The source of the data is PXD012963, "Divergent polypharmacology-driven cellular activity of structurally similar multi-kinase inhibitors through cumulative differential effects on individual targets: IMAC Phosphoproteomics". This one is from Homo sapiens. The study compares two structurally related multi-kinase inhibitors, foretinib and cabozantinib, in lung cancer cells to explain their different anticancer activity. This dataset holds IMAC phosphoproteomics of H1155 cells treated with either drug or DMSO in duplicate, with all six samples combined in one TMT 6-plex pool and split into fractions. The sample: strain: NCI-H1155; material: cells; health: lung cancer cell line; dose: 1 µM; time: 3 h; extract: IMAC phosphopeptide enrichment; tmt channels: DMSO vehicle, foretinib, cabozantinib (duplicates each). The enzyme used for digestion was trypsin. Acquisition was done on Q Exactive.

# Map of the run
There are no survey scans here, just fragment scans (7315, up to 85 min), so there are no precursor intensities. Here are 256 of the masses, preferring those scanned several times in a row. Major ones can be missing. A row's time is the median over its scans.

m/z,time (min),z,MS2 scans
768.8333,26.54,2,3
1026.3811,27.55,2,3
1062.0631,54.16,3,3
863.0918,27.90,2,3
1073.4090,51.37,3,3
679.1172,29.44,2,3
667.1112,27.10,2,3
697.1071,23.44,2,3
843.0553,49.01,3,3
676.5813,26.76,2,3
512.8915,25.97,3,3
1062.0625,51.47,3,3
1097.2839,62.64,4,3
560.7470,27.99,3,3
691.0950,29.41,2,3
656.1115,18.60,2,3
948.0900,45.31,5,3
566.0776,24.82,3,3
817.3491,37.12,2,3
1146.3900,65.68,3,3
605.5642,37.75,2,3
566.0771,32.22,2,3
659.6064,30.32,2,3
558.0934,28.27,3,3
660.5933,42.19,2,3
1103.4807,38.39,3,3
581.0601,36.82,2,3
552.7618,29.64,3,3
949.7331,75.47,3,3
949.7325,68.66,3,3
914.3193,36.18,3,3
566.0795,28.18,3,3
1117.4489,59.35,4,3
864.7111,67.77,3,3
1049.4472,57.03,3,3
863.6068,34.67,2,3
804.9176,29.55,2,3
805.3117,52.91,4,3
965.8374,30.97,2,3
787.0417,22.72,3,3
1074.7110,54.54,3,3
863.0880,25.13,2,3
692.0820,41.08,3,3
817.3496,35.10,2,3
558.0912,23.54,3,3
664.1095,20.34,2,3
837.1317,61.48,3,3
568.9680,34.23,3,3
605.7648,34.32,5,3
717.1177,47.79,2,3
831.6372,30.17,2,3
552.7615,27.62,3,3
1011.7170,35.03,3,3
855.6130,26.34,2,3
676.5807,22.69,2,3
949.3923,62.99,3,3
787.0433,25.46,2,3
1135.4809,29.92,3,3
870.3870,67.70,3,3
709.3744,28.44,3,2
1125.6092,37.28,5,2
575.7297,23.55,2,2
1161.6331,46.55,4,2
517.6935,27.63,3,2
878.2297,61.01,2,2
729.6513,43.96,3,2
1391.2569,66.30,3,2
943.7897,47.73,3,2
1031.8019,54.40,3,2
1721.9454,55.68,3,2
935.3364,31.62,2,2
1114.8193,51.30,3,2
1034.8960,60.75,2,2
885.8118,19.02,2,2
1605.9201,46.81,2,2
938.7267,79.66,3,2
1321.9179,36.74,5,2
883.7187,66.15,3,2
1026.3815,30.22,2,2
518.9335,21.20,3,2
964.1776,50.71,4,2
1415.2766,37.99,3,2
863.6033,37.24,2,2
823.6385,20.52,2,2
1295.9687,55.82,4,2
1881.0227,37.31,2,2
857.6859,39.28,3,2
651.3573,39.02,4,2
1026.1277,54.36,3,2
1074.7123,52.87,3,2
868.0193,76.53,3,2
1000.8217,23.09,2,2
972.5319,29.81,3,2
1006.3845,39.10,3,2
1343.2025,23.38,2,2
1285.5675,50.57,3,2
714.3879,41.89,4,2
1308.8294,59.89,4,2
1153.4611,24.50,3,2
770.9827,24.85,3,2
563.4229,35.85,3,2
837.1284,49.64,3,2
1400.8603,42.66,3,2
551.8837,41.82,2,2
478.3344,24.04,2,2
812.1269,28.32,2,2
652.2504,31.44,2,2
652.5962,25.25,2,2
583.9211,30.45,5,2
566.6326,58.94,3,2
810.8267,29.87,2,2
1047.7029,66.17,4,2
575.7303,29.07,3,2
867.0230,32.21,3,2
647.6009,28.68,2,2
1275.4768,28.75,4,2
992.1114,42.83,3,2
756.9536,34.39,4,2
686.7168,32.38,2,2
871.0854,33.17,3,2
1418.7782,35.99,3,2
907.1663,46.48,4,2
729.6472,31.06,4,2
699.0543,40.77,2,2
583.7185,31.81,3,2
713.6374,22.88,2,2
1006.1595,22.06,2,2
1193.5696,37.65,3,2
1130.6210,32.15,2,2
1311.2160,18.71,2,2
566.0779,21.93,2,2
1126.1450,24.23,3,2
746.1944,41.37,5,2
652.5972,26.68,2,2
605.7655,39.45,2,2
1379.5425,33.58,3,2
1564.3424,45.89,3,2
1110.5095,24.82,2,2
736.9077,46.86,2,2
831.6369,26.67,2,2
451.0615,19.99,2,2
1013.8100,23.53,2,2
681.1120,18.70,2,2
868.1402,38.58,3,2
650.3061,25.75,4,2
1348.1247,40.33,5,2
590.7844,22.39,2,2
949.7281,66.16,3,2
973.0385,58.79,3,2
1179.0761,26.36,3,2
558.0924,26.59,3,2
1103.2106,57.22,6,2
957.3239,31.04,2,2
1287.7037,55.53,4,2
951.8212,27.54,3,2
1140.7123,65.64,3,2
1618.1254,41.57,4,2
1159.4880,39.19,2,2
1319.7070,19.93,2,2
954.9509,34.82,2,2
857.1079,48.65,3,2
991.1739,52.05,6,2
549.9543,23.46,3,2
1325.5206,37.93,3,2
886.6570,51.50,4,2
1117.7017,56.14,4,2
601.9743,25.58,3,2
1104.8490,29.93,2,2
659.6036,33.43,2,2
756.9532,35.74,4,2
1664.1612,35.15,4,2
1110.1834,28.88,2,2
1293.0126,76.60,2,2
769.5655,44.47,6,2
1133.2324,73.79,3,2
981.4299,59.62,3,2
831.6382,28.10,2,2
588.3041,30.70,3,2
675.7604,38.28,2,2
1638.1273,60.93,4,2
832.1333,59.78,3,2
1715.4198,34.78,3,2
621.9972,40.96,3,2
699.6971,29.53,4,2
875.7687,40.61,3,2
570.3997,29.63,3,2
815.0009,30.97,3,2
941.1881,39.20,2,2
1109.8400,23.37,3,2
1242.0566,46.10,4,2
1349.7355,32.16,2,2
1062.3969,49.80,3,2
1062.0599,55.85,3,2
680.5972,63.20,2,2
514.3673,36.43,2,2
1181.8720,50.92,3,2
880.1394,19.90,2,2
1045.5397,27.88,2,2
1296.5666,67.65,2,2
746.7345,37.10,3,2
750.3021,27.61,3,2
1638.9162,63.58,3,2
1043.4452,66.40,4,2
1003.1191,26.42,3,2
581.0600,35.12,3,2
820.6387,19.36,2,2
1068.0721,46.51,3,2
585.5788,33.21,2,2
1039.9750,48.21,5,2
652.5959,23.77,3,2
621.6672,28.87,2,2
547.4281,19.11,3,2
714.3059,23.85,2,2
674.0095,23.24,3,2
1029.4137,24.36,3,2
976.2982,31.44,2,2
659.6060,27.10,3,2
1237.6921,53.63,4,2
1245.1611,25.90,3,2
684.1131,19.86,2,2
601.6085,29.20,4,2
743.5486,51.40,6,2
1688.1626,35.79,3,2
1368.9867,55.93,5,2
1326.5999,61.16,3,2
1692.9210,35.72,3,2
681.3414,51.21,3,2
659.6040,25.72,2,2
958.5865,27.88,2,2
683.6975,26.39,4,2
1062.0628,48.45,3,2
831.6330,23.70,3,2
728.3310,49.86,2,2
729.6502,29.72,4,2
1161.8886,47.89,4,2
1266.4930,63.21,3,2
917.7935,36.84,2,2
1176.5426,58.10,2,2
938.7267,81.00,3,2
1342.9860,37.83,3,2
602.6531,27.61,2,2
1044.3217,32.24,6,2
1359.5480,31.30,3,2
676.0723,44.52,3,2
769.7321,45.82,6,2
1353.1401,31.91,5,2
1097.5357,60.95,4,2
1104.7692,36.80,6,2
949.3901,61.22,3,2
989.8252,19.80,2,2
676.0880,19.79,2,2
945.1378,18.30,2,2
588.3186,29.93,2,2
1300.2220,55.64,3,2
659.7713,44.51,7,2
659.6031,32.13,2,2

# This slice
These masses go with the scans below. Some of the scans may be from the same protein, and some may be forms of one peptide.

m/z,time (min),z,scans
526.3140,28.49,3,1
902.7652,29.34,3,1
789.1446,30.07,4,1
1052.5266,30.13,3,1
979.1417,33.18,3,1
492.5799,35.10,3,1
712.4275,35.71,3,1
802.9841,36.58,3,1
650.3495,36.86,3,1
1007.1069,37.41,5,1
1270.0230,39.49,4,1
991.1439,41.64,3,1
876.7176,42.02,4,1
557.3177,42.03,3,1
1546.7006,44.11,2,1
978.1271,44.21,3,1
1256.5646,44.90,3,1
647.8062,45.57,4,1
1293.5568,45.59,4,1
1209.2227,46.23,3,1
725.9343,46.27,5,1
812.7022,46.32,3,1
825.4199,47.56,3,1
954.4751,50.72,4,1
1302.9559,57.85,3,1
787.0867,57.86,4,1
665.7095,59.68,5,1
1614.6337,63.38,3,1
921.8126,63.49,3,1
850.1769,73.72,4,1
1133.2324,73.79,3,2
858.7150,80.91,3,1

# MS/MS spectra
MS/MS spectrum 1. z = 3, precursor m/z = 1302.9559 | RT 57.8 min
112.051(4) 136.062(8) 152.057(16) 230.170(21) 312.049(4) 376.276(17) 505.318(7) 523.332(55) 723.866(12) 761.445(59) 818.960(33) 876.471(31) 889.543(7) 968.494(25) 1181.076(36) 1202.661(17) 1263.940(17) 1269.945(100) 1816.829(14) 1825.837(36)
Peak assignments: y(1) +K(+229.16) 376.276, y(2) +E 505.318, y(7)²⁺ 523.332, y(11)²⁺ 761.445, y(12)²⁺ +D 818.960, y(13)²⁺ +D 876.471, b(6) 1202.661, b(8)²⁺ +ED 723.866, y(15)-H3PO4²⁺ 968.494, y(18)-H3PO4²⁺ 1181.076, whole tag 230.170
Hits: {"(+229.16)-AK(+229.16)NWEDEDFYDS(+79.97)DDDTFLDRTGLIEK(+229.16) picked at isotope +2": "fairly high, 90%"}

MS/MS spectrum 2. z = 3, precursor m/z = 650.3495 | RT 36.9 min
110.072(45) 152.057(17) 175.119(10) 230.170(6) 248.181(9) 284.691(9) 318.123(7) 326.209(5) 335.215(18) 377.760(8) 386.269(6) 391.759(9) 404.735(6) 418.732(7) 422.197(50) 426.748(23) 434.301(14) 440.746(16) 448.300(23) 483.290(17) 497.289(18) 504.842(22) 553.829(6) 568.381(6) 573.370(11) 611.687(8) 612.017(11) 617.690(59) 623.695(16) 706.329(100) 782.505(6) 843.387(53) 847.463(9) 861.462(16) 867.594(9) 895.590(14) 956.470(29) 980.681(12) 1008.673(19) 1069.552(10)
Peak assignments: y(1) +R 175.119, y(7) 706.329, y(8) +H 843.387, y(8)²⁺ 422.197, y(9) +L 956.470, y(10) +I 1069.552, b(1) +(+229.16)-R 386.269, b(5)²⁺ 440.746, b(6)²⁺ +I 497.289, b(7)²⁺ +L 553.829, y(2)-NH3 318.123, b(3)-H3PO4 568.381, b(3)-H3PO4²⁺ 284.691, b(4)-H3PO4²⁺ 335.215, b(5)-H3PO4 782.505, b(5)-H3PO4²⁺ 391.759, b(6)-H3PO4 895.590, b(6)-H3PO4²⁺ 448.300, b(7)-H3PO4 1008.673, b(7)-H3PO4²⁺ 504.842, b(8)-H3PO4²⁺ 573.370, p-H3PO4³⁺ 617.690, immonium H 110.072, whole tag 230.170
Hits: {"(+229.16)-RLS(+79.97)TLILHGGGTVC(+57.02)R": "high, 98%"}

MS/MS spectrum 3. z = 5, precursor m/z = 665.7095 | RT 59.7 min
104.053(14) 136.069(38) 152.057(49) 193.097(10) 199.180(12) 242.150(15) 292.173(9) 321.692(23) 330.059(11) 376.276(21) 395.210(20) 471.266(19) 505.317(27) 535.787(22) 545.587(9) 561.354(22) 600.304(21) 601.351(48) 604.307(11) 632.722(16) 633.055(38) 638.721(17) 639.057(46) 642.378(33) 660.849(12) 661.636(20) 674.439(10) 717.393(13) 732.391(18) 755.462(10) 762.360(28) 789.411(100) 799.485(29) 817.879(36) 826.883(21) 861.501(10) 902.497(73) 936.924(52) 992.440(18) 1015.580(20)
Peak assignments: y(1) +K(+229.16) 376.276, y(2) +E 505.317, y(3) +H 642.378, y(3)²⁺ 321.692, y(4) +I 755.462, y(6)²⁺ +GE 471.266, y(7)²⁺ +E 535.787, y(8)²⁺ +E 600.304, b(4) 601.351, b(5) +M 732.391, b(6) +G 789.411, b(7) +L 902.497, b(8) +I 1015.580, int LQ 242.150, immonium M 104.053
Hits: {"(+229.16)-VQSGMGLILQGYES(+79.97)GS(+79.97)EEEGEIHEK(+229.16)": "medium, 65%", "(+229.16)-VQSGMGLILQGY(+79.97)ES(+79.97)GSEEEGEIHEK(+229.16)": "very low, 15%", "(+229.16)-VQSGMGLILQGY(+79.97)ESGS(+79.97)EEEGEIHEK(+229.16)": "very low, 15%"}

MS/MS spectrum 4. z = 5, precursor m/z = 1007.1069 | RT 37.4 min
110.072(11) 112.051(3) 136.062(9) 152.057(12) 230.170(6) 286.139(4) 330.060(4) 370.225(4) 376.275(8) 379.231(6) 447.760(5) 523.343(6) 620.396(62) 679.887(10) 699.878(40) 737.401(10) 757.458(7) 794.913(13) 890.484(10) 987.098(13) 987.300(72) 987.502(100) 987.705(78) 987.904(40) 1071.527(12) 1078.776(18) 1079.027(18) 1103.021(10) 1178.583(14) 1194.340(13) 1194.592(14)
Peak assignments: y(1) +K(+229.16) 376.275, y(2) +F 523.343, y(3) +P 620.396, y(4) +H 757.458, y(4)²⁺ 379.231, y(5)²⁺ +H 447.760, y(9)²⁺ 699.878, b(8)²⁺ 679.887, b(9)²⁺ +D 737.401, b(10)²⁺ +D 794.913, immonium H 110.072, whole tag 230.170
Hits: {"(+229.16)-QIAQSK(+229.16)EDDDVIVNK(+229.16)PHVS(+79.97)DEEEEEPPFYHHPFK(+229.16) picked at isotope +2": "low, 60%", "(+229.16)-QIAQSK(+229.16)EDDDVIVN(+0.98)K(+229.16)PHVS(+79.97)DEEEEEPPFYHHPFK(+229.16) picked at isotope +1": "very low, 25%", "something else": "very low, 15%"}

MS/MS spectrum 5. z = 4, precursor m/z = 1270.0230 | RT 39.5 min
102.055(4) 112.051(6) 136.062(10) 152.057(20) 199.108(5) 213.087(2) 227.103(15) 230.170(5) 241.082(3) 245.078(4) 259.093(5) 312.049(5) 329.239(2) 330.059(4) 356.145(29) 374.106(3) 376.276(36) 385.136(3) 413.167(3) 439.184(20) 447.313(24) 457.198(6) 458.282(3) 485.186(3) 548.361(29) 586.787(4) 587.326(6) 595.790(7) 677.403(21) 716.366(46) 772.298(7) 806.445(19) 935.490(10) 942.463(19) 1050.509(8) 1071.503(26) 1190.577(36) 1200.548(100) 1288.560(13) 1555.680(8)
Peak assignments: y(1) +K(+229.16) 376.276, y(2) +A 447.313, y(3) +T 548.361, y(4) +E 677.403, y(5) +E 806.445, y(6) +E 935.490, b(1) +(+229.16)-V 329.239, b(2) +E 458.282, b(3) +E 587.326, b(4) +E 716.366, b(6) +PE 942.463, b(7) +E 1071.503, b(8) +E 1200.548, b(11) +PEE 1555.680, int EP-CO 199.108, int EP 227.103, int EE-H2O 241.082, int ED 245.078, int EE 259.093, int EEP 356.145, int EEEP 485.186, immonium E 102.055, whole tag 230.170
Hits: {"(+229.16)-VEEEPEEEPEETAEDTTEDTEQ(+0.98)DEDEEMDVGTDEEEETAK(+229.16) picked at isotope +1": "low, 50%", "(+229.16)-VEEEPEEEPEETAEDTTEDTEQDEDEEMDVGTDEEEETAK(+229.16) picked at isotope +2": "very low, 35%"}

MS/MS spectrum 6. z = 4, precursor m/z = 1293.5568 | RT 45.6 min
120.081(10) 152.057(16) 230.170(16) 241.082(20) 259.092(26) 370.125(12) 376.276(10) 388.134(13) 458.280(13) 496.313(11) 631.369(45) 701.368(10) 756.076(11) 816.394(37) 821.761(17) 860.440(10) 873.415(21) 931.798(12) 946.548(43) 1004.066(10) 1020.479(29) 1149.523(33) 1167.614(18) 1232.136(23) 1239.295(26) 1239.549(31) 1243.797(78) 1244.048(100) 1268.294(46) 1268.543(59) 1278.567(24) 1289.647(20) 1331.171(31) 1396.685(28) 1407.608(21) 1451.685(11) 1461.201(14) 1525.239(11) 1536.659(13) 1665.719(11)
Peak assignments: y(1) +K(+229.16) 376.276, y(4)²⁺ +K(+229.16)EE 496.313, y(10)²⁺ 946.548, y(10)³⁺ 631.369, y(11)²⁺ +D 1004.066, b(2) +(+229.16)-LD 458.280, b(4) +NE 701.368, b(5) +D 816.394, b(6) +G 873.415, b(7) +F 1020.479, b(8) +E 1149.523, b(9) +E 1278.567, b(10) +E 1407.608, b(11) +E 1536.659, y(14)-H3PO4²⁺ 1167.614, y(15)-H3PO4²⁺ 1232.136, y(16)-H3PO4²⁺ 1289.647, p-H3PO4⁴⁺ 1268.543, int EE-H2O 241.082, int EE 259.092, int EEE-H2O 370.125, int EEE 388.134, immonium F 120.081, whole tag 230.170
Hits: {"(+229.16)-LDNEDGFEEEEEEEEEMT(+79.97)DES(+79.97)EEDGEEK(+229.16)VEK(+229.16)EEK(+229.16) picked at isotope +2": "high, 99%"}

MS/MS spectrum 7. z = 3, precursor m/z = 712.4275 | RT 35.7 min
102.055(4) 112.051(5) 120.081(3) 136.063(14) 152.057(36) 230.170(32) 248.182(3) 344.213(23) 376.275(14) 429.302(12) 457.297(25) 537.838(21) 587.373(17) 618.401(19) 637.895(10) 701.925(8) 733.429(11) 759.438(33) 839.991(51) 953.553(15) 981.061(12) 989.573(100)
Peak assignments: y(1) +K(+229.16) 376.275, y(3) +EL 618.401, y(4) +D 733.429, y(10)²⁺ 839.991, b(1) +(+229.16)-N 344.213, b(2) +L 457.297, b(5)²⁺ +PYK(+229.16) 537.838, b(6)²⁺ +V 587.373, b(7)²⁺ +T 637.895, b(8)²⁺ +Q 701.925, b(9)²⁺ +D 759.438, a(2) 429.302, immonium E 102.055, whole tag 230.170
Hits: {"(+229.16)-NLPYK(+229.16)VTQDELK(+229.16)": "high, 99%"}

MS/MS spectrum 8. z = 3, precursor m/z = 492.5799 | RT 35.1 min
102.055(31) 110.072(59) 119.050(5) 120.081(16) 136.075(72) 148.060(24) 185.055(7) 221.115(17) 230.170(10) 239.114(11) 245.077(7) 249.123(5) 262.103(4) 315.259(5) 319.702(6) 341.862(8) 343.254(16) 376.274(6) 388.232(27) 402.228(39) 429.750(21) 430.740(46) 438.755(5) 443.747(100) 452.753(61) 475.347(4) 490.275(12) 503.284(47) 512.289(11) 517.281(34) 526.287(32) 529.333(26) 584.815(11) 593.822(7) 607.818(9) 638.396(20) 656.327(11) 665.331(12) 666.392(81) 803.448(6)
Peak assignments: y(1) +E 148.060, y(2) +N 262.103, b(1) +(+229.16)-I 343.254, b(2) +W 529.333, b(3) +H 666.392, b(4) +H 803.448, b(4)²⁺ 402.228, b(5)²⁺ +T 452.753, b(6)²⁺ +F 526.287, b(7)²⁺ +Y 607.818, y(2)-NH3 245.077, b(5)-H2O²⁺ 443.747, b(6)-H2O²⁺ 517.281, b(8)-NH3²⁺ 656.327, a(1) 315.259, a(3) 638.396, int HT 239.114, int TF 249.123, immonium E 102.055, immonium H 110.072, immonium F 120.081, immonium Y 136.075, whole tag 230.170
Hits: {"(+229.16)-IWHHTFYNE": "high, 99%"}

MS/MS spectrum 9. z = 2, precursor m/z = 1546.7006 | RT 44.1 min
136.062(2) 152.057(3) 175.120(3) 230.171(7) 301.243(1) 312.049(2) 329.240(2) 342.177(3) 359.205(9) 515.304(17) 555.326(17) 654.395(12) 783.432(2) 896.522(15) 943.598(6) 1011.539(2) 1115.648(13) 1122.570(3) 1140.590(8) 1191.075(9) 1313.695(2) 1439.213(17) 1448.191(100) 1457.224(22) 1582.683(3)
Peak assignments: y(1) +R 175.120, y(3) +PS 359.205, y(5) +PV 555.326, y(6) +V 654.395, y(7) +E 783.432, y(8) +L 896.522, y(10) +ED 1140.590, b(1) +(+229.16)-V 329.240, b(3) +AD 515.304, b(5) +AK(+229.16) 943.598, b(7) +GD 1115.648, y(3)-NH3 342.177, a(1) 301.243, whole tag 230.171
Hits: {"(+229.16)-VADAK(+229.16)GDS(+79.97)ES(+79.97)EEDEDLEVPVPSR picked at isotope +1": "high, 99%"}

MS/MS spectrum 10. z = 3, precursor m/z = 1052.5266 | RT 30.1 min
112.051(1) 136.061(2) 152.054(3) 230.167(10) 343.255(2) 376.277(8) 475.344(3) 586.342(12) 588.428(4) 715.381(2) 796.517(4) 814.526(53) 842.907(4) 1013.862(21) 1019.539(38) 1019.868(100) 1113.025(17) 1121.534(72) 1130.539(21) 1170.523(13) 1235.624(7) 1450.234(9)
Peak assignments: y(1) +K(+229.16) 376.277, y(2) +V 475.344, y(3) +I 588.428, y(5) +PE 814.526, b(1) +(+229.16)-L 343.255, b(4) +GAD 586.342, b(5) +E 715.381, b(20)²⁺ 1170.523, y(5)-H2O 796.517, y(21)-H3PO4²⁺ 1235.624, b(14)-H3PO4²⁺ 842.907, b(20)-H3PO4²⁺ 1121.534
Hits: {"(+229.16)-LGADES(+79.97)EEEGRRGSLSNAGDPEIVK(+229.16) picked at isotope +2": "medium, 65%", "(+229.16)-LGADESEEEGRRGS(+79.97)LSNAGDPEIVK(+229.16) picked at isotope +2": "very low, 25%", "something else": "very low, 10%"}

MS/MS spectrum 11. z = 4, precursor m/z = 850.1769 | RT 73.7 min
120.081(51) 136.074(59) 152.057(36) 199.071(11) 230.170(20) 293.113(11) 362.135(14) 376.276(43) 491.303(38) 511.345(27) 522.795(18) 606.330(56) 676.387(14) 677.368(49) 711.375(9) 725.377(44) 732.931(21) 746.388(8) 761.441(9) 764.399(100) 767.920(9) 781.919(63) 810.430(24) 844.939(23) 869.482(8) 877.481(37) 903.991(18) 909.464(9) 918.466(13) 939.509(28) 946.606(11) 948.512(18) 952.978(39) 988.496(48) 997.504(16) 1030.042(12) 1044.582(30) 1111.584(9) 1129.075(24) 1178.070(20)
Peak assignments: y(1) +K(+229.16) 376.276, y(2) +D 491.303, y(3) +D 606.330, y(4) +A 677.368, y(5) +S 764.399, y(6) +L 877.481, y(8) +SF 1111.584, b(10)²⁺ 725.377, b(11)²⁺ +I 781.919, b(12)²⁺ +G 810.430, b(14)²⁺ +SE 918.466, b(16)²⁺ +SA 997.504, y(5)-H2O 746.388, b(3)-H3PO4 511.345, b(7)-H3PO4 1044.582, b(7)-H3PO4²⁺ 522.795, b(10)-H3PO4²⁺ 676.387, b(11)-H3PO4²⁺ 732.931, b(12)-H3PO4²⁺ 761.441, b(13)-H2O²⁺ 844.939, b(14)-H3PO4²⁺ 869.482, b(14)-H2O²⁺ 909.464, b(15)-H2O²⁺ 952.978, b(16)-H3PO4²⁺ 948.512, b(16)-H2O²⁺ 988.496, b(17)-H3PO4²⁺ 1030.042, b(19)-H2O²⁺ 1178.070, int YE 293.113, immonium F 120.081, immonium Y 136.074, whole tag 230.170
Hits: {"(+229.16)-VLS(+79.97)PLRS(+79.97)PPLIGSESAYESFLSADDK(+229.16) picked at isotope +1": "high, 99%"}

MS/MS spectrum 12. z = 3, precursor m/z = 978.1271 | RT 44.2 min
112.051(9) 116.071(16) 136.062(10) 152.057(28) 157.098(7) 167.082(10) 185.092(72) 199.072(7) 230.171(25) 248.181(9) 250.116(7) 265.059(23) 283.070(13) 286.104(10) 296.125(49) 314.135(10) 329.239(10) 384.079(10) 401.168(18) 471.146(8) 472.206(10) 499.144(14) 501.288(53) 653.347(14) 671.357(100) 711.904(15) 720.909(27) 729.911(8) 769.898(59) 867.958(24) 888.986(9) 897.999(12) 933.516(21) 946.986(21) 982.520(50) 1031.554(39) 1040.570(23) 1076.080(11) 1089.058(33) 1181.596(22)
Peak assignments: y(1) +P 116.071, y(2) +S(+79.97) 283.070, y(4) +SE 499.144, b(1) +(+229.16)-V 329.239, b(3) +GD 501.288, b(10)²⁺ 769.898, b(12)²⁺ +PV 867.958, b(14)²⁺ +SA 946.986, b(15)²⁺ +A 982.520, y(2)-H3PO4 185.092, y(2)-H2O 265.059, y(3)-H3PO4 314.135, y(4)-H3PO4 401.168, y(5)-H3PO4 472.206, b(5)-H3PO4 671.357, b(10)-H3PO4²⁺ 720.909, b(14)-H3PO4²⁺ 897.999, b(15)-H3PO4²⁺ 933.516, b(17)-H3PO4²⁺ 1040.570, b(18)-H3PO4²⁺ 1076.080, int DST(+79.97) 384.079, whole tag 230.171
Hits: {"(+229.16)-VGDST(+79.97)PVSEK(+229.16)PVSAAVDANASES(+79.97)P": "medium, 80%", "(+229.16)-VGDS(+79.97)TPVSEK(+229.16)PVSAAVDANASES(+79.97)P": "very low, 10%", "(+229.16)-VGDSTPVS(+79.97)EK(+229.16)PVSAAVDANASES(+79.97)P": "very low, 5%"}

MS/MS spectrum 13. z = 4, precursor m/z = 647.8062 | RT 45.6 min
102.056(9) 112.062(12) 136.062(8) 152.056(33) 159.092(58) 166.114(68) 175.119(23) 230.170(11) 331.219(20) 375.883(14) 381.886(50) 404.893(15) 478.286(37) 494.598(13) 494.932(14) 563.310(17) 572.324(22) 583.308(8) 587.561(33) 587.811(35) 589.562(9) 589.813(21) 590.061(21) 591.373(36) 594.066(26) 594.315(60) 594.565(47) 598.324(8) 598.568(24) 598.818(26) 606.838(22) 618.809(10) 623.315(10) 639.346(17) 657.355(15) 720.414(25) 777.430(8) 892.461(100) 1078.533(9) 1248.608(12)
Peak assignments: y(1) +R 175.119, y(2)²⁺ +R 166.114, b(1) +(+229.16)-T 331.219, b(2) +F 478.286, b(3) +L 591.373, b(4) +E 720.414, b(5) +G 777.430, b(6) +D 892.461, b(7) +W 1078.533, y(8)-H3PO4²⁺ 572.324, b(9)-H3PO4 1248.608, immonium E 102.056, immonium W 159.092, whole tag 230.170
Hits: {"(+229.16)-TFLEGDWTS(+79.97)PSK(+229.16)SS(+79.97)DRR picked at isotope +1": "very low, 30%", "(+229.16)-TFLEGDWTS(+79.97)PSK(+229.16)S(+79.97)SDRR picked at isotope +1": "very low, 30%", "(+229.16)-TFLEGDWTS(+79.97)PS(+79.97)K(+229.16)SSDRR picked at isotope +1": "very low, 25%", "something else": "very low, 15%"}

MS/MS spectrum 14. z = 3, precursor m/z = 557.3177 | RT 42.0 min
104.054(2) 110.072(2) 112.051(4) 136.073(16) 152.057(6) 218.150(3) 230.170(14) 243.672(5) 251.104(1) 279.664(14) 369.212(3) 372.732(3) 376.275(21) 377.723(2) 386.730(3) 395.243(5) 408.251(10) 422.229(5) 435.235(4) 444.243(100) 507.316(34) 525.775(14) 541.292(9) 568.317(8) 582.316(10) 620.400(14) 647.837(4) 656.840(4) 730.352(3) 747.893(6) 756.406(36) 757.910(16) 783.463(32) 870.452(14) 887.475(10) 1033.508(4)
Peak assignments: y(1) +K(+229.16) 376.275, y(2) +M 507.316, y(3) +L 620.400, y(4) +Y 783.463, b(3)²⁺ +(+229.16)-GRD 279.664, b(5)²⁺ +LT 386.730, b(6) +D 887.475, b(6)²⁺ 444.243, b(7)²⁺ +Y 525.775, b(8)²⁺ +L 582.316, b(9)²⁺ +M 647.837, b(3)-NH3 541.292, b(5)-H2O²⁺ 377.723, b(6)-NH3 870.452, b(6)-H2O²⁺ 435.235, b(7)-NH3 1033.508, immonium M 104.054, immonium Y 136.073, whole tag 230.170
Hits: {"(+229.16)-GRDLTDYLMK(+229.16)": "high, 99%"}

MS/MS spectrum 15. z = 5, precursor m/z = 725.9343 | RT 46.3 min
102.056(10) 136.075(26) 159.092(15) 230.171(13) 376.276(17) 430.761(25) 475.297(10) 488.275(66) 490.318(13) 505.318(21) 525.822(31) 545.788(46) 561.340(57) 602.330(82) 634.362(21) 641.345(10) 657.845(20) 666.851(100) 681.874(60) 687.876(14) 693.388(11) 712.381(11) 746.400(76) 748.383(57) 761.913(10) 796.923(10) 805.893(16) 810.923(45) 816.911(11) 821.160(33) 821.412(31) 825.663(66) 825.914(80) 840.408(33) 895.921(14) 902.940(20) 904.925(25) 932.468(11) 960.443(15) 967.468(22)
Peak assignments: y(1) +K(+229.16) 376.276, y(2) +N 490.318, y(5)²⁺ +RDV 430.761, y(6)²⁺ +D 488.275, y(7)²⁺ +D 545.788, y(8)²⁺ +I 602.330, y(9)²⁺ +E 666.851, y(10)²⁺ +Y 748.383, y(11)²⁺ +D 805.893, b(4)²⁺ 475.297, b(5)²⁺ +T 525.822, b(6)²⁺ +A 561.340, y(9)-H2O²⁺ 657.845, y(12)-H3PO4²⁺ 840.408, y(13)-H3PO4²⁺ 904.925, b(9)-H3PO4²⁺ 746.400, b(10)-H3PO4²⁺ 810.923, immonium E 102.056, immonium Y 136.075, immonium W 159.092, whole tag 230.171
Hits: {"(+229.16)-K(+229.16)NTFTAWS(+79.97)DEES(+79.97)DYEIDDRDVNK(+229.16) picked at isotope +1": "fairly high, 95%"}

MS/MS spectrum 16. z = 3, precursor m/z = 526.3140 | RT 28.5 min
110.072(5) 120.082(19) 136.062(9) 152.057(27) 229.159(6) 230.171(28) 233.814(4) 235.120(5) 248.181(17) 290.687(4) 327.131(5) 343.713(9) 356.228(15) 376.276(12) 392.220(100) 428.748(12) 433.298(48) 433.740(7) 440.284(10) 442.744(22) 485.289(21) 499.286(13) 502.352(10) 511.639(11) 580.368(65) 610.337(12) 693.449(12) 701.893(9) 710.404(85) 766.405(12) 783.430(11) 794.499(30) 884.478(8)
Peak assignments: y(1) +K(+229.16) 376.276, y(2) +G 433.298, y(3) +F 580.368, y(3)²⁺ 290.687, y(4) +I 693.449, y(5) +T 794.499, b(2)²⁺ +(+229.16)-AR 229.159, b(6) 783.430, b(6)²⁺ 392.220, b(7) +T 884.478, b(7)²⁺ 442.744, b(8)²⁺ +I 499.286, b(2)-NH3 440.284, b(6)-NH3 766.405, b(7)-H2O²⁺ 433.740, int PGGD 327.131, immonium F 120.082, whole tag 230.171
Hits: {"(+229.16)-ARPGGDTIFGK(+229.16)": "high, 99%"}

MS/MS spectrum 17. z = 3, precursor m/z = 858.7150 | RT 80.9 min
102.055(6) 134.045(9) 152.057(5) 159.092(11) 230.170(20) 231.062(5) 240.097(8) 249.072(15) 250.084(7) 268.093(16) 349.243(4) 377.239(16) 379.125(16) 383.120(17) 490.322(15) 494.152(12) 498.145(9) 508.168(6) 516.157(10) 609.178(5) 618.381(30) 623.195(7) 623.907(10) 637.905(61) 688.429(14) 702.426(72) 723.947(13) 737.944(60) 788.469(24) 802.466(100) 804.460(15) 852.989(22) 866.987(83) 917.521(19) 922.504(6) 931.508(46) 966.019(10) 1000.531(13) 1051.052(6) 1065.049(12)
Peak assignments: y(1) +D 134.045, y(2) +D 249.072, b(1) +(+229.16)-F 377.239, b(2) +I 490.322, b(3) +Q 618.381, b(4) +W 804.460, b(6)²⁺ +LK(+229.16) 637.905, b(7)²⁺ +E 702.426, b(8)²⁺ +A 737.944, b(9)²⁺ +E 802.466, b(10)²⁺ +E 866.987, b(11)²⁺ +E 931.508, y(2)-H2O 231.062, b(11)-H2O²⁺ 922.504, b(12)-H3PO4²⁺ 966.019, a(1) 349.243, immonium E 102.055, immonium W 159.092, whole tag 230.170
Hits: {"(+229.16)-FIQWLK(+229.16)EAEEES(+79.97)S(+79.97)EDD picked at isotope +1": "high, 99%"}

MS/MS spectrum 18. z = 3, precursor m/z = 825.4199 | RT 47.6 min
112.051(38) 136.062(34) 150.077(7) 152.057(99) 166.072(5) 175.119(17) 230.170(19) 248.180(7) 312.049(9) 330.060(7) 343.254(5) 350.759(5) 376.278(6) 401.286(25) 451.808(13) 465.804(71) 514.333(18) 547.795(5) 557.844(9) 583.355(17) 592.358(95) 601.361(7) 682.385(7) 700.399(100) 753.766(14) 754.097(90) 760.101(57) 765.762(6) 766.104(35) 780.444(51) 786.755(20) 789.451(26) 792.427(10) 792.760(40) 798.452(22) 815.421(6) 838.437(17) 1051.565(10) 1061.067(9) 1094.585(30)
Peak assignments: y(1) +R 175.119, y(3) +II 401.286, y(6) +PSD 700.399, y(7) +D 815.421, b(1) +(+229.16)-I 343.254, b(2)²⁺ +K(+229.16) 350.759, b(4)²⁺ +TE 465.804, b(5)²⁺ +P 514.333, b(6)²⁺ +S 557.844, y(6)-H2O 682.385, y(10)-H3PO4 1094.585, y(10)-H3PO4²⁺ 547.795, b(7)-H3PO4²⁺ 592.358, b(11)-H3PO4²⁺ 838.437, p-H3PO4³⁺ 792.427, whole tag 230.170, p-H3PO4³⁺ 13C 792.760
Hits: {"(+229.16)-IK(+229.16)TEPSS(+79.97)PLS(+79.97)DPSDIIR picked at isotope +1": "fairly high, 95%"}

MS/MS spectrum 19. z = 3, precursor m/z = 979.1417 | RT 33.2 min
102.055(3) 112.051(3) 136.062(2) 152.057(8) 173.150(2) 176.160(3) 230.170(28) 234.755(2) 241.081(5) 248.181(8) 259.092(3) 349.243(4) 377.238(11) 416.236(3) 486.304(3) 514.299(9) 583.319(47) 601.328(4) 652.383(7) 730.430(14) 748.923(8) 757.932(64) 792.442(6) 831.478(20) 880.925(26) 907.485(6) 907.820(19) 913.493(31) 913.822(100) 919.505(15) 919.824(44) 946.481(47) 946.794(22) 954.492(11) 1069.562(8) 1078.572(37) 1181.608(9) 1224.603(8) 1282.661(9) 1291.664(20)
Peak assignments: y(4) 730.430, y(5) +T 831.478, y(7)²⁺ +K(+229.16)D 652.383, y(9)²⁺ +PN 757.932, b(1) +(+229.16)-F 377.238, b(2) +H 514.299, y(9)-H2O²⁺ 748.923, y(10)-H3PO4²⁺ 792.442, y(15)-H3PO4²⁺ 1078.572, b(3)-H3PO4 583.319, a(1) 349.243, a(2) 486.304, immonium E 102.055, whole tag 230.170
Hits: {"(+229.16)-FHS(+79.97)PSTTWS(+79.97)PNK(+229.16)DTPQEK(+229.16) picked at isotope +1": "low, 40%", "(+229.16)-FHSPS(+79.97)TTWS(+79.97)PNK(+229.16)DTPQEK(+229.16) picked at isotope +1": "very low, 30%", "(+229.16)-FHSPST(+79.97)TWS(+79.97)PNK(+229.16)DTPQEK(+229.16) picked at isotope +1": "very low, 10%", "(+229.16)-FHSPSTT(+79.97)WS(+79.97)PNK(+229.16)DTPQEK(+229.16) picked at isotope +1": "very low, 5%"}

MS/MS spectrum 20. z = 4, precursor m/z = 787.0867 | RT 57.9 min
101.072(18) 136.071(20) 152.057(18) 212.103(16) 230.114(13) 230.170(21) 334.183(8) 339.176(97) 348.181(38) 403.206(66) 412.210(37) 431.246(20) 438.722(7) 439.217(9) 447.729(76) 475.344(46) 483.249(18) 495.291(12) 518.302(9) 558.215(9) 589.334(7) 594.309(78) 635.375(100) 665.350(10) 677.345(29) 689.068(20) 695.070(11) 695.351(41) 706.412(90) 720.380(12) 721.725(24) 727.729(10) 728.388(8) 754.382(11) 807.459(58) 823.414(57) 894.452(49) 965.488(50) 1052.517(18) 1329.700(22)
Peak assignments: y(2) +K(+229.16)V 475.344, y(3) +C(+57.02) 635.375, y(4) +A 706.412, y(5) +T 807.459, b(3) +(+229.16)-GGS 431.246, b(4) +Y 594.309, b(5) +T 695.351, b(6) +Q 823.414, b(7) +A 894.452, b(8) +A 965.488, b(9) +S 1052.517, y(7)-H3PO4²⁺ 495.291, b(5)-H2O 677.345, int TQ-H2O 212.103, int TQ 230.114, int AC(+57.02)K(+229.16) 589.334, immonium Q 101.072, whole tag 230.170
Hits: {"(+229.16)-GGSYTQAASSDS(+79.97)AQGS(+79.97)DVS(+79.97)LTAC(+57.02)K(+229.16)V": "very low, 30%", "(+229.16)-GGSYTQAASS(+79.97)DS(+79.97)AQGSDVS(+79.97)LTAC(+57.02)K(+229.16)V": "very low, 25%", "(+229.16)-GGSYTQAASS(+79.97)DSAQGS(+79.97)DVS(+79.97)LTAC(+57.02)K(+229.16)V": "very low, 25%", "(+229.16)-GGSYTQAASS(+79.97)DS(+79.97)AQGS(+79.97)DVSLTAC(+57.02)K(+229.16)V": "very low, 10%"}

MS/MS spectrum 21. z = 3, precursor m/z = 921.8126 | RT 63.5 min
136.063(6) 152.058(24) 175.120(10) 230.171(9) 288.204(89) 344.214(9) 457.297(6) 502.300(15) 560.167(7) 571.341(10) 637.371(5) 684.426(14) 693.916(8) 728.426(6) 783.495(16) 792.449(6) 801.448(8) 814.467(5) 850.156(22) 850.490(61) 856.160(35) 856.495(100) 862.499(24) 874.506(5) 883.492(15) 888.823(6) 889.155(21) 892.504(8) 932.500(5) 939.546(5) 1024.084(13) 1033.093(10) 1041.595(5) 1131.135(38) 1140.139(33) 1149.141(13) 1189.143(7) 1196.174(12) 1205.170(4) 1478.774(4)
Peak assignments: y(1) +R 175.120, y(2) +L 288.204, y(4) +VD 502.300, y(7) +LAD 801.448, y(9)²⁺ +K(+229.16)D 637.371, y(10)²⁺ +I 693.916, b(1) +(+229.16)-N 344.214, b(2) +L 457.297, b(3) +N 571.341, b(4) +L 684.426, b(5) +V 783.495, y(11)-H3PO4²⁺ 728.426, y(13)-H3PO4²⁺ 814.467, b(7)-H3PO4 939.546, b(13)-H3PO4²⁺ 932.500, p-H3PO4³⁺ 888.823, whole tag 230.171, p-H3PO4³⁺ 13C 889.155
Hits: {"(+229.16)-NLNLVSS(+79.97)TAS(+79.97)IK(+229.16)DLADVDLR picked at isotope +1": "low, 55%", "(+229.16)-NLNLVS(+79.97)STAS(+79.97)IK(+229.16)DLADVDLR picked at isotope +1": "low, 40%"}

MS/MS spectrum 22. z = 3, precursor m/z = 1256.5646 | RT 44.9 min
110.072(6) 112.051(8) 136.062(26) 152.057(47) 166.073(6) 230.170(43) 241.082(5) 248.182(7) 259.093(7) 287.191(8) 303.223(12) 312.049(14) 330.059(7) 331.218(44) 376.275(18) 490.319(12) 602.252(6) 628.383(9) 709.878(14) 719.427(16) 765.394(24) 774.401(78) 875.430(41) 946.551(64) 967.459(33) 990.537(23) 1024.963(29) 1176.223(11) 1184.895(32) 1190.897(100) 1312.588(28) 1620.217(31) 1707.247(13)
Peak assignments: y(1) +K(+229.16) 376.275, y(2) +N 490.319, y(4) +TQ 719.427, y(7) +GAV 946.551, y(11)²⁺ 709.878, y(12)²⁺ +E 774.401, y(14)²⁺ +SD 875.430, b(1) +(+229.16)-T 331.218, b(4) +PLS 628.383, b(7) +FTN 990.537, y(12)-H2O²⁺ 765.394, y(16)-H3PO4²⁺ 967.459, y(17)-H3PO4²⁺ 1024.963, a(1) 303.223, immonium H 110.072, whole tag 230.170
Hits: {"(+229.16)-TPLSFTNPLHS(+79.97)DDS(+79.97)DSDERNSDGAVTQNK(+229.16) picked at isotope +2": "low, 60%", "(+229.16)-TPLSFT(+79.97)NPLHSDDS(+79.97)DSDERNSDGAVTQNK(+229.16) picked at isotope +2": "very low, 10%", "(+229.16)-TPLSFTNPLHS(+79.97)DDSDSDERNS(+79.97)DGAVTQNK(+229.16) picked at isotope +2": "very low, 5%", "something else": "very low, 25%"}

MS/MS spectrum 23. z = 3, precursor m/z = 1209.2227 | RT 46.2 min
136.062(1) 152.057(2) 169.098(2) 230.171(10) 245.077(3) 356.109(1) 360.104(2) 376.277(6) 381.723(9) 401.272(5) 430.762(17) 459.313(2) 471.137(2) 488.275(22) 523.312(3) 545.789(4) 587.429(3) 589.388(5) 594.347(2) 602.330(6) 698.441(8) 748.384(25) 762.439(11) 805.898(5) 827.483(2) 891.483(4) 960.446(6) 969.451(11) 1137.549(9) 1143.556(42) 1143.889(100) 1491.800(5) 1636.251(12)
Peak assignments: y(1) +K(+229.16) 376.277, y(3) +VN 589.388, y(5)²⁺ +RD 430.762, y(6)²⁺ +D 488.275, y(7)²⁺ +D 545.789, y(8)²⁺ +I 602.330, y(10)²⁺ +YE 748.384, y(11)²⁺ +D 805.898, b(1) +(+229.16)-K(+229.16) 587.429, y(14)-H3PO4²⁺ 969.451, b(9)-H3PO4 1491.800, whole tag 230.171
Hits: {"(+229.16)-K(+229.16)NT(+79.97)FTAWSDEES(+79.97)DYEIDDRDVNK(+229.16) picked at isotope +1": "very low, 35%", "(+229.16)-K(+229.16)NTFTAWS(+79.97)DEES(+79.97)DYEIDDRDVNK(+229.16) picked at isotope +1": "very low, 30%", "(+229.16)-K(+229.16)NTFT(+79.97)AWSDEES(+79.97)DYEIDDRDVNK(+229.16) picked at isotope +1": "very low, 25%"}

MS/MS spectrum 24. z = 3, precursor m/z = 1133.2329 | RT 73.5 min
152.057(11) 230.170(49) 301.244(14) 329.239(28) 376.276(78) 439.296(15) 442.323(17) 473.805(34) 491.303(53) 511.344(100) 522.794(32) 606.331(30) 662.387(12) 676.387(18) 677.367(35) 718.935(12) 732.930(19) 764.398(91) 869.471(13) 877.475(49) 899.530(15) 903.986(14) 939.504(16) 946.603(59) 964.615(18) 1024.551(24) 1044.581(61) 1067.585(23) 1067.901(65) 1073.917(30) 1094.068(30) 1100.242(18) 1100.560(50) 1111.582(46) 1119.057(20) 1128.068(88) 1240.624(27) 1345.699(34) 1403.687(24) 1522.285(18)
Peak assignments: y(1) +K(+229.16) 376.276, y(2) +D 491.303, y(3) +D 606.331, y(4) +A 677.367, y(5) +S 764.398, y(6) +L 877.475, y(7) +F 1024.551, y(8) +S 1111.582, y(9) +E 1240.624, y(10) +Y 1403.687, y(19)²⁺ 1128.068, b(1) +(+229.16)-V 329.239, b(2) +L 442.323, y(19)-H2O²⁺ 1119.057, y(23)-H3PO4²⁺ 1345.699, b(3)-H3PO4 511.344, b(6)-H3PO4²⁺ 439.296, b(7)-H3PO4 1044.581, b(7)-H3PO4²⁺ 522.794, b(10)-H3PO4²⁺ 676.387, b(11)-H3PO4²⁺ 732.930, b(14)-H3PO4²⁺ 869.471, a(1) 301.244, p-H3PO4³⁺ 1100.242, whole tag 230.170
Hits: {"(+229.16)-VLS(+79.97)PLRS(+79.97)PPLIGSESAYESFLSADDK(+229.16) picked at isotope +1": "high, 99%"}

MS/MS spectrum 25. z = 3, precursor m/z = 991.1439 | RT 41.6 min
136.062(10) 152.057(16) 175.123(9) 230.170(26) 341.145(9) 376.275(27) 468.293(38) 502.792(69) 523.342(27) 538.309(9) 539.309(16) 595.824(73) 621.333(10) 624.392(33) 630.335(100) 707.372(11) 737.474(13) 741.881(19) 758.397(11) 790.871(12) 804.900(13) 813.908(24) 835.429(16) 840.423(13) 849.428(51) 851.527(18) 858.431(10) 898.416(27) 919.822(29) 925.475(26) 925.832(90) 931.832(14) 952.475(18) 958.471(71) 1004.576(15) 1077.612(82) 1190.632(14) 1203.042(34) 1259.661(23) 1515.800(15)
Peak assignments: y(1) +K(+229.16) 376.275, y(2) +F 523.342, y(3) +T 624.392, y(4) +L 737.474, y(5) +N 851.527, y(7) +PE 1077.612, y(7)²⁺ 539.309, b(5) 1004.576, b(5)²⁺ 502.792, b(6)²⁺ +A 538.309, b(7) +D 1190.632, b(7)²⁺ 595.824, y(13)-H3PO4 1515.800, y(13)-H3PO4²⁺ 758.397, b(8)-H3PO4 1259.661, b(8)-H3PO4²⁺ 630.335, b(10)-H3PO4²⁺ 707.372, b(11)-H3PO4²⁺ 790.871, b(14)-H3PO4²⁺ 898.416, int PEN 341.145, whole tag 230.170
Hits: {"(+229.16)-SK(+229.16)SQDADS(+79.97)PGS(+79.97)SGAPENLTFK(+229.16) picked at isotope +1": "fairly high, 90%", "(+229.16)-SK(+229.16)SQDADS(+79.97)PGSS(+79.97)GAPENLTFK(+229.16) picked at isotope +1": "very low, 10%"}

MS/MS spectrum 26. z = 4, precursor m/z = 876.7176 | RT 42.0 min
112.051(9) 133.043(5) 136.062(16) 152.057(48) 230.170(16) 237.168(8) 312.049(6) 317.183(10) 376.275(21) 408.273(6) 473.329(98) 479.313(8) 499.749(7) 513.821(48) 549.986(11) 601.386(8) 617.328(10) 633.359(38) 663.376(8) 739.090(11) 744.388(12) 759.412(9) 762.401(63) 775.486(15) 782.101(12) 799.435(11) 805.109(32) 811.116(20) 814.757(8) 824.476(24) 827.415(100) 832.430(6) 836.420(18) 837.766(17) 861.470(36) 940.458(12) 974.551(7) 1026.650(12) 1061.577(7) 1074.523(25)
Peak assignments: y(1) +K(+229.16) 376.275, y(2) +P 473.329, y(2)²⁺ 237.168, y(3) +C(+57.02) 633.359, y(3)²⁺ 317.183, y(4) +E 762.401, y(5) +V 861.470, y(6) +L 974.551, y(7) +S 1061.577, b(3)²⁺ +(+229.16)-EK(+229.16)V 408.273, b(5)²⁺ +AA 479.313, b(16)³⁺ 814.757, y(4)-H2O 744.388, b(6)-H3PO4²⁺ 513.821, b(9)-H3PO4²⁺ 824.476, immonium C(cam) 133.043, whole tag 230.170
Hits: {"(+229.16)-EK(+229.16)VAAS(+79.97)PK(+229.16)S(+79.97)PTAALNESLVEC(+57.02)PK(+229.16) picked at isotope +1": "fairly high, 95%"}

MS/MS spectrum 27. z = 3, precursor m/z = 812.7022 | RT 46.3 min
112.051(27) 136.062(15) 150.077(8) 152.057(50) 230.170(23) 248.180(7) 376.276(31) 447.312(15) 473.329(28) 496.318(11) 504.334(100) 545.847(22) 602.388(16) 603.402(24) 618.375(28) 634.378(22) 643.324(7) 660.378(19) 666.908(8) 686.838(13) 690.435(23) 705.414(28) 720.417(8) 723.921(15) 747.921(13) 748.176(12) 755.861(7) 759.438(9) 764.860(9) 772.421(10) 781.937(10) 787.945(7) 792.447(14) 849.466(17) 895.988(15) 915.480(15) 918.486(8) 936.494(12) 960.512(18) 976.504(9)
Peak assignments: y(1) +K(+229.16) 376.276, y(2) +A 447.312, y(3) +G 504.334, y(4) +V 603.402, y(5) +S 690.435, b(4) 634.378, b(5) +A 705.414, b(6) +S 792.447, b(7) +G 849.466, b(8) +S 936.494, y(8)-H3PO4 976.504, b(8)-H2O 918.486, whole tag 230.170
Hits: {"(+229.16)-FTGVASGSTGS(+79.97)TGS(+79.97)C(+57.02)SVGAK(+229.16)": "low, 45%", "(+229.16)-FTGVASGSTGST(+79.97)GS(+79.97)C(+57.02)SVGAK(+229.16)": "very low, 20%", "(+229.16)-FTGVASGST(+79.97)GSTGS(+79.97)C(+57.02)SVGAK(+229.16)": "very low, 10%", "(+229.16)-FTGVASGS(+79.97)TGSTGS(+79.97)C(+57.02)SVGAK(+229.16)": "very low, 5%", "something else": "very low, 20%"}

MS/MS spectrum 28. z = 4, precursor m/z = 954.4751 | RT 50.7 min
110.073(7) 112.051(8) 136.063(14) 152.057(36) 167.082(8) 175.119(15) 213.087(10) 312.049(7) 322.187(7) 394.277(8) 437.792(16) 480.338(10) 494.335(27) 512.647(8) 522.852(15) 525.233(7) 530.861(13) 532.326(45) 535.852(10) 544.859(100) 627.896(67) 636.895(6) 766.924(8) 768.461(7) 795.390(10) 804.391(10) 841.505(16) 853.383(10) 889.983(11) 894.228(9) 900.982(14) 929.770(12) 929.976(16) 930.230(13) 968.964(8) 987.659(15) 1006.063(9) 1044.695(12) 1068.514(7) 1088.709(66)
Peak assignments: y(1) +R 175.119, y(2) +F 322.187, y(4) +PL 532.326, y(14)²⁺ 853.383, b(3)²⁺ +(+229.16)-K(+229.16)TV 394.277, b(4)²⁺ +S 437.792, b(5) +L 987.659, b(5)²⁺ 494.335, b(6) +T 1088.709, b(6)²⁺ 544.859, y(9)-H3PO4 1068.514, y(14)-H3PO4²⁺ 804.391, b(6)-H2O²⁺ 535.852, b(8)-H3PO4²⁺ 627.896, b(10)-H2O²⁺ 766.924, b(12)-H3PO4²⁺ 841.505, int PD 213.087, immonium H 110.073
Hits: {"(+229.16)-K(+229.16)TVSLTPS(+79.97)PTTQVETPDLVDHDNTS(+79.97)PLFR picked at isotope +1": "medium, 75%", "something else": "very low, 25%"}

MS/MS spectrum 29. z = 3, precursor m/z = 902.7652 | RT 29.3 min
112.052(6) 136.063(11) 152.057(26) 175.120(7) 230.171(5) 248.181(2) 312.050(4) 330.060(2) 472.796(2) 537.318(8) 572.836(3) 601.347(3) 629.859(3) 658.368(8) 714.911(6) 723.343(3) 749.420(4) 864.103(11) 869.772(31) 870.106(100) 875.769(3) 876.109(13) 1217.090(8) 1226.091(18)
Peak assignments: y(1) +R 175.120, y(6) 723.343, b(4)²⁺ 472.796, b(5)²⁺ +E 537.318, b(6)²⁺ +A 572.836, b(7)²⁺ +G 601.347, b(8)²⁺ +G 629.859, b(9)²⁺ +G 658.368, b(10)²⁺ +I 714.911, b(11)-H3PO4²⁺ 749.420, b(19)-H3PO4²⁺ 1217.090, p-H3PO4³⁺ 869.772, whole tag 230.171, p-H3PO4³⁺ 13C 870.106
Hits: {"(+229.16)-VEK(+229.16)EEAGGGIS(+79.97)EEEAAQYDR picked at isotope +1": "high, 98%"}

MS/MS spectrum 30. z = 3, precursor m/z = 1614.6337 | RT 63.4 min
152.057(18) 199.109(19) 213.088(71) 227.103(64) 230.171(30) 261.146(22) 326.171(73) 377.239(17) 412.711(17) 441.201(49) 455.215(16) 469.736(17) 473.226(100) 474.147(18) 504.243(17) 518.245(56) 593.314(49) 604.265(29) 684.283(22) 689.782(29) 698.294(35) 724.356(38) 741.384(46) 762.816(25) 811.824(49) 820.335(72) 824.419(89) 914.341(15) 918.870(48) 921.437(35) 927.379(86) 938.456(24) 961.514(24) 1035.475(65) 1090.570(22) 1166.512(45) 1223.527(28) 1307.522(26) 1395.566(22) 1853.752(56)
Peak assignments: y(2) +LE 261.146, y(4) +PD 473.226, y(5) +M 604.265, y(6) +K(+229.16) 961.514, y(7) +E 1090.570, b(1) +(+229.16)-F 377.239, b(3) +SE 593.314, b(4) +M 724.356, y(4)-H2O 455.215, b(8)-CH4SO 1166.512, b(15)-CH4SO 1853.752, whole tag 230.171
Hits: {"(+229.16)-FSEMMNNM(+15.99)GGDEDVDLPEVDGADDDS(+79.97)QDS(+79.97)DDEK(+229.16)MPDLE picked at isotope +1": "very low, 30%", "(+229.16)-FSEMM(+15.99)NNMGGDEDVDLPEVDGADDDS(+79.97)QDS(+79.97)DDEK(+229.16)MPDLE picked at isotope +1": "very low, 25%", "something else": "low, 45%"}

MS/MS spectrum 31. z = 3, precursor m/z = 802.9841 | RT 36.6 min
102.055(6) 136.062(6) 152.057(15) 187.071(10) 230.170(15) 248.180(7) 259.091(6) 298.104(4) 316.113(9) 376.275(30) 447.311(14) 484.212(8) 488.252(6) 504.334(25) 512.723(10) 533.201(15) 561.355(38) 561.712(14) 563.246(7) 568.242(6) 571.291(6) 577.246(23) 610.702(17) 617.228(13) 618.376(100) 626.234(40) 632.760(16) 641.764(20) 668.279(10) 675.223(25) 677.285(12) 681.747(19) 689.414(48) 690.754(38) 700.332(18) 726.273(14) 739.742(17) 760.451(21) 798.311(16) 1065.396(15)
Peak assignments: y(1) +K(+229.16) 376.275, y(2) +A 447.311, y(3) +G 504.334, y(4) +G 561.355, y(5) +G 618.376, y(6) +A 689.414, y(7) +A 760.451, b(2) +(+229.16)-EE 488.252, b(4) +T(+79.97)E 798.311, b(3)-H3PO4 571.291, b(4)-H3PO4 700.332, int EG 187.071, int EE 259.091, int EGE-H2O 298.104, int EGE 316.113, immonium E 102.055, whole tag 230.170
Hits: {"(+229.16)-EET(+79.97)ES(+79.97)S(+79.97)EGEEAAAGGGAK(+229.16)": "high, 98%"}

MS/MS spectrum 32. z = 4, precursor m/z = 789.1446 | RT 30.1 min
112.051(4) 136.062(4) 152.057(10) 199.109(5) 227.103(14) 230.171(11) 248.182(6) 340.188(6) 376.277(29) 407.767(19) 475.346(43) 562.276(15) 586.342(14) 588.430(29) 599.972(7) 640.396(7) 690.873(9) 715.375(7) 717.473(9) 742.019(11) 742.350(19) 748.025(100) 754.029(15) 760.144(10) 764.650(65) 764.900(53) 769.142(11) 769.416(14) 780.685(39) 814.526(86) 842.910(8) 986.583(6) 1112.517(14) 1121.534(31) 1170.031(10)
Peak assignments: y(1) +K(+229.16) 376.277, y(2) +V 475.346, y(3) +I 588.430, y(4) +E 717.473, y(5) +P 814.526, y(5)²⁺ 407.767, y(7) +GD 986.583, b(4) 586.342, b(20)³⁺ 780.685, b(14)-H3PO4²⁺ 842.910, b(20)-H3PO4²⁺ 1121.534, p-H3PO4⁴⁺ 764.650, int PE-CO 199.109, int PE 227.103, int PEI 340.188, whole tag 230.171, p-H3PO4⁴⁺ 13C 764.900
Hits: {"(+229.16)-LGADES(+79.97)EEEGRRGSLSNAGDPEIVK(+229.16)": "medium, 70%", "(+229.16)-LGADESEEEGRRGS(+79.97)LSNAGDPEIVK(+229.16)": "very low, 15%", "something else": "very low, 15%"}

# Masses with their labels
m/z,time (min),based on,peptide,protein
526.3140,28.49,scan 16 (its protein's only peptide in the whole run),(+229.16)-ARPGGDTIFGK(+229.16),HINT1 (rests on one peptide)
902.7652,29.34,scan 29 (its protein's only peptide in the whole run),(+229.16)-VEK(+229.16)EEAGGGIS(+79.97)EEEAAQYDR picked at isotope +1,SAE1 (rests on one peptide)
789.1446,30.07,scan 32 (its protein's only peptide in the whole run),(+229.16)-LGADES(+79.97)EEEGRRGSLSNAGDPEIVK(+229.16) (site uncertain),NRDC (rests on one peptide)
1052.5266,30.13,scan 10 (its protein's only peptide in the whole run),(+229.16)-LGADES(+79.97)EEEGRRGSLSNAGDPEIVK(+229.16) picked at isotope +2 (site uncertain),NRDC (rests on one peptide)
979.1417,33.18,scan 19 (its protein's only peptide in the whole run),(+229.16)-FHS(+79.97)PSTTWS(+79.97)PNK(+229.16)DTPQEK(+229.16) picked at isotope +1 (site uncertain),SCAF11 (rests on one peptide)
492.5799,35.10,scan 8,(+229.16)-IWHHTFYNE,ACTB (or a close relative)
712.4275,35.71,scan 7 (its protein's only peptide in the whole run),(+229.16)-NLPYK(+229.16)VTQDELK(+229.16),NCL (rests on one peptide)
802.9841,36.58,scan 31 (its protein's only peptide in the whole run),(+229.16)-EET(+79.97)ES(+79.97)S(+79.97)EGEEAAAGGGAK(+229.16),CERS2 (rests on one peptide)
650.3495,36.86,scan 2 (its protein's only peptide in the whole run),(+229.16)-RLS(+79.97)TLILHGGGTVC(+57.02)R,TERF2IP (rests on one peptide)
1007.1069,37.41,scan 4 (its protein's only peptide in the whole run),(+229.16)-QIAQSK(+229.16)EDDDVIVNK(+229.16)PHVS(+79.97)DEEEEEPPFYHHPFK(+229.16) picked at isotope +2 (uncertain),SON (rests on one peptide)
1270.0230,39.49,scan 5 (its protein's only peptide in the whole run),(+229.16)-VEEEPEEEPEETAEDTTEDTEQ(+0.98)DEDEEMDVGTDEEEETAK(+229.16) picked at isotope +1 (uncertain),HSP90B1 (rests on one peptide)
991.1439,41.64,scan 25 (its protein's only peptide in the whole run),(+229.16)-SK(+229.16)SQDADS(+79.97)PGS(+79.97)SGAPENLTFK(+229.16) picked at isotope +1 (site uncertain),AFDN (rests on one peptide)
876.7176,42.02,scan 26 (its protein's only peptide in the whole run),(+229.16)-EK(+229.16)VAAS(+79.97)PK(+229.16)S(+79.97)PTAALNESLVEC(+57.02)PK(+229.16) picked at isotope +1,CEP55 (rests on one peptide)
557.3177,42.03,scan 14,(+229.16)-GRDLTDYLMK(+229.16),ACTB (or a close relative)
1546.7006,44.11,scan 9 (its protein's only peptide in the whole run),(+229.16)-VADAK(+229.16)GDS(+79.97)ES(+79.97)EEDEDLEVPVPSR picked at isotope +1,PRKAR2A (rests on one peptide)
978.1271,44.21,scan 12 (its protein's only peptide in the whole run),(+229.16)-VGDST(+79.97)PVSEK(+229.16)PVSAAVDANASES(+79.97)P (site uncertain),GORASP2 (rests on one peptide)
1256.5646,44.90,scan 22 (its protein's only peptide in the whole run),(+229.16)-TPLSFTNPLHS(+79.97)DDS(+79.97)DSDERNSDGAVTQNK(+229.16) picked at isotope +2 (uncertain),"PTPN12, if the peptide is right (rests on one peptide)"
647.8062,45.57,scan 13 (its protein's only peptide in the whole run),(+229.16)-TFLEGDWTS(+79.97)PSK(+229.16)SS(+79.97)DRR picked at isotope +1 (site uncertain),RBM15B (rests on one peptide)
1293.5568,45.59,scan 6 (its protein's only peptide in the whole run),(+229.16)-LDNEDGFEEEEEEEEEMT(+79.97)DES(+79.97)EEDGEEK(+229.16)VEK(+229.16)EEK(+229.16) picked at isotope +2,CLSPN (rests on one peptide)
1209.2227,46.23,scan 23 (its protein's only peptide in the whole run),(+229.16)-K(+229.16)NT(+79.97)FTAWSDEES(+79.97)DYEIDDRDVNK(+229.16) picked at isotope +1 (site uncertain),LARP1 (rests on one peptide)
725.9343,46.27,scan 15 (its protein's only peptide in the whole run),(+229.16)-K(+229.16)NTFTAWS(+79.97)DEES(+79.97)DYEIDDRDVNK(+229.16) picked at isotope +1,LARP1 (rests on one peptide)
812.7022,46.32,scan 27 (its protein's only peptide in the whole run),(+229.16)-FTGVASGSTGS(+79.97)TGS(+79.97)C(+57.02)SVGAK(+229.16) (site uncertain),TLK1 (rests on one peptide)
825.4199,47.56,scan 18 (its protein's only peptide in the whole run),(+229.16)-IK(+229.16)TEPSS(+79.97)PLS(+79.97)DPSDIIR picked at isotope +1,ZBTB21 (rests on one peptide)
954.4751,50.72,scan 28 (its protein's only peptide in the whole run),(+229.16)-K(+229.16)TVSLTPS(+79.97)PTTQVETPDLVDHDNTS(+79.97)PLFR picked at isotope +1 (uncertain),"PTPN12, if the peptide is right (rests on one peptide)"
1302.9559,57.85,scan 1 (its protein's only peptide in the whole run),(+229.16)-AK(+229.16)NWEDEDFYDS(+79.97)DDDTFLDRTGLIEK(+229.16) picked at isotope +2,SLC4A1AP (rests on one peptide)
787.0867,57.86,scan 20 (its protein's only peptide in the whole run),(+229.16)-GGSYTQAASSDS(+79.97)AQGS(+79.97)DVS(+79.97)LTAC(+57.02)K(+229.16)V (site uncertain),HLA-A (rests on one peptide)
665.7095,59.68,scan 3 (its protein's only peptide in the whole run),(+229.16)-VQSGMGLILQGYES(+79.97)GS(+79.97)EEEGEIHEK(+229.16) (site uncertain),PRP4K (rests on one peptide)
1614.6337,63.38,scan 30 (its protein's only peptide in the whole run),(+229.16)-FSEMMNNM(+15.99)GGDEDVDLPEVDGADDDS(+79.97)QDS(+79.97)DDEK(+229.16)MPDLE picked at isotope +1 (only a guess),"PTGES3, if the peptide is right (rests on one peptide)"
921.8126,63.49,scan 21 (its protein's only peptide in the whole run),(+229.16)-NLNLVSS(+79.97)TAS(+79.97)IK(+229.16)DLADVDLR picked at isotope +1 (site uncertain),ARHGAP35 (rests on one peptide)
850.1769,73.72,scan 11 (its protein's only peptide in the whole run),(+229.16)-VLS(+79.97)PLRS(+79.97)PPLIGSESAYESFLSADDK(+229.16) picked at isotope +1,MAP1B (rests on one peptide)
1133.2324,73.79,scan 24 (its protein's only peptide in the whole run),(+229.16)-VLS(+79.97)PLRS(+79.97)PPLIGSESAYESFLSADDK(+229.16) picked at isotope +1,MAP1B (rests on one peptide)
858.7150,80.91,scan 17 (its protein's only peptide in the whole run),(+229.16)-FIQWLK(+229.16)EAEEES(+79.97)S(+79.97)EDD picked at isotope +1,EIF2B5 (rests on one peptide)

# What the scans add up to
- Scans 8 and 14: 2 peptides of Actin, cytoplasmic 1 (ACTB, P60709). These scans cover residues 85-93 and 182-191 of its 375 residues. Each could also come from a close relative.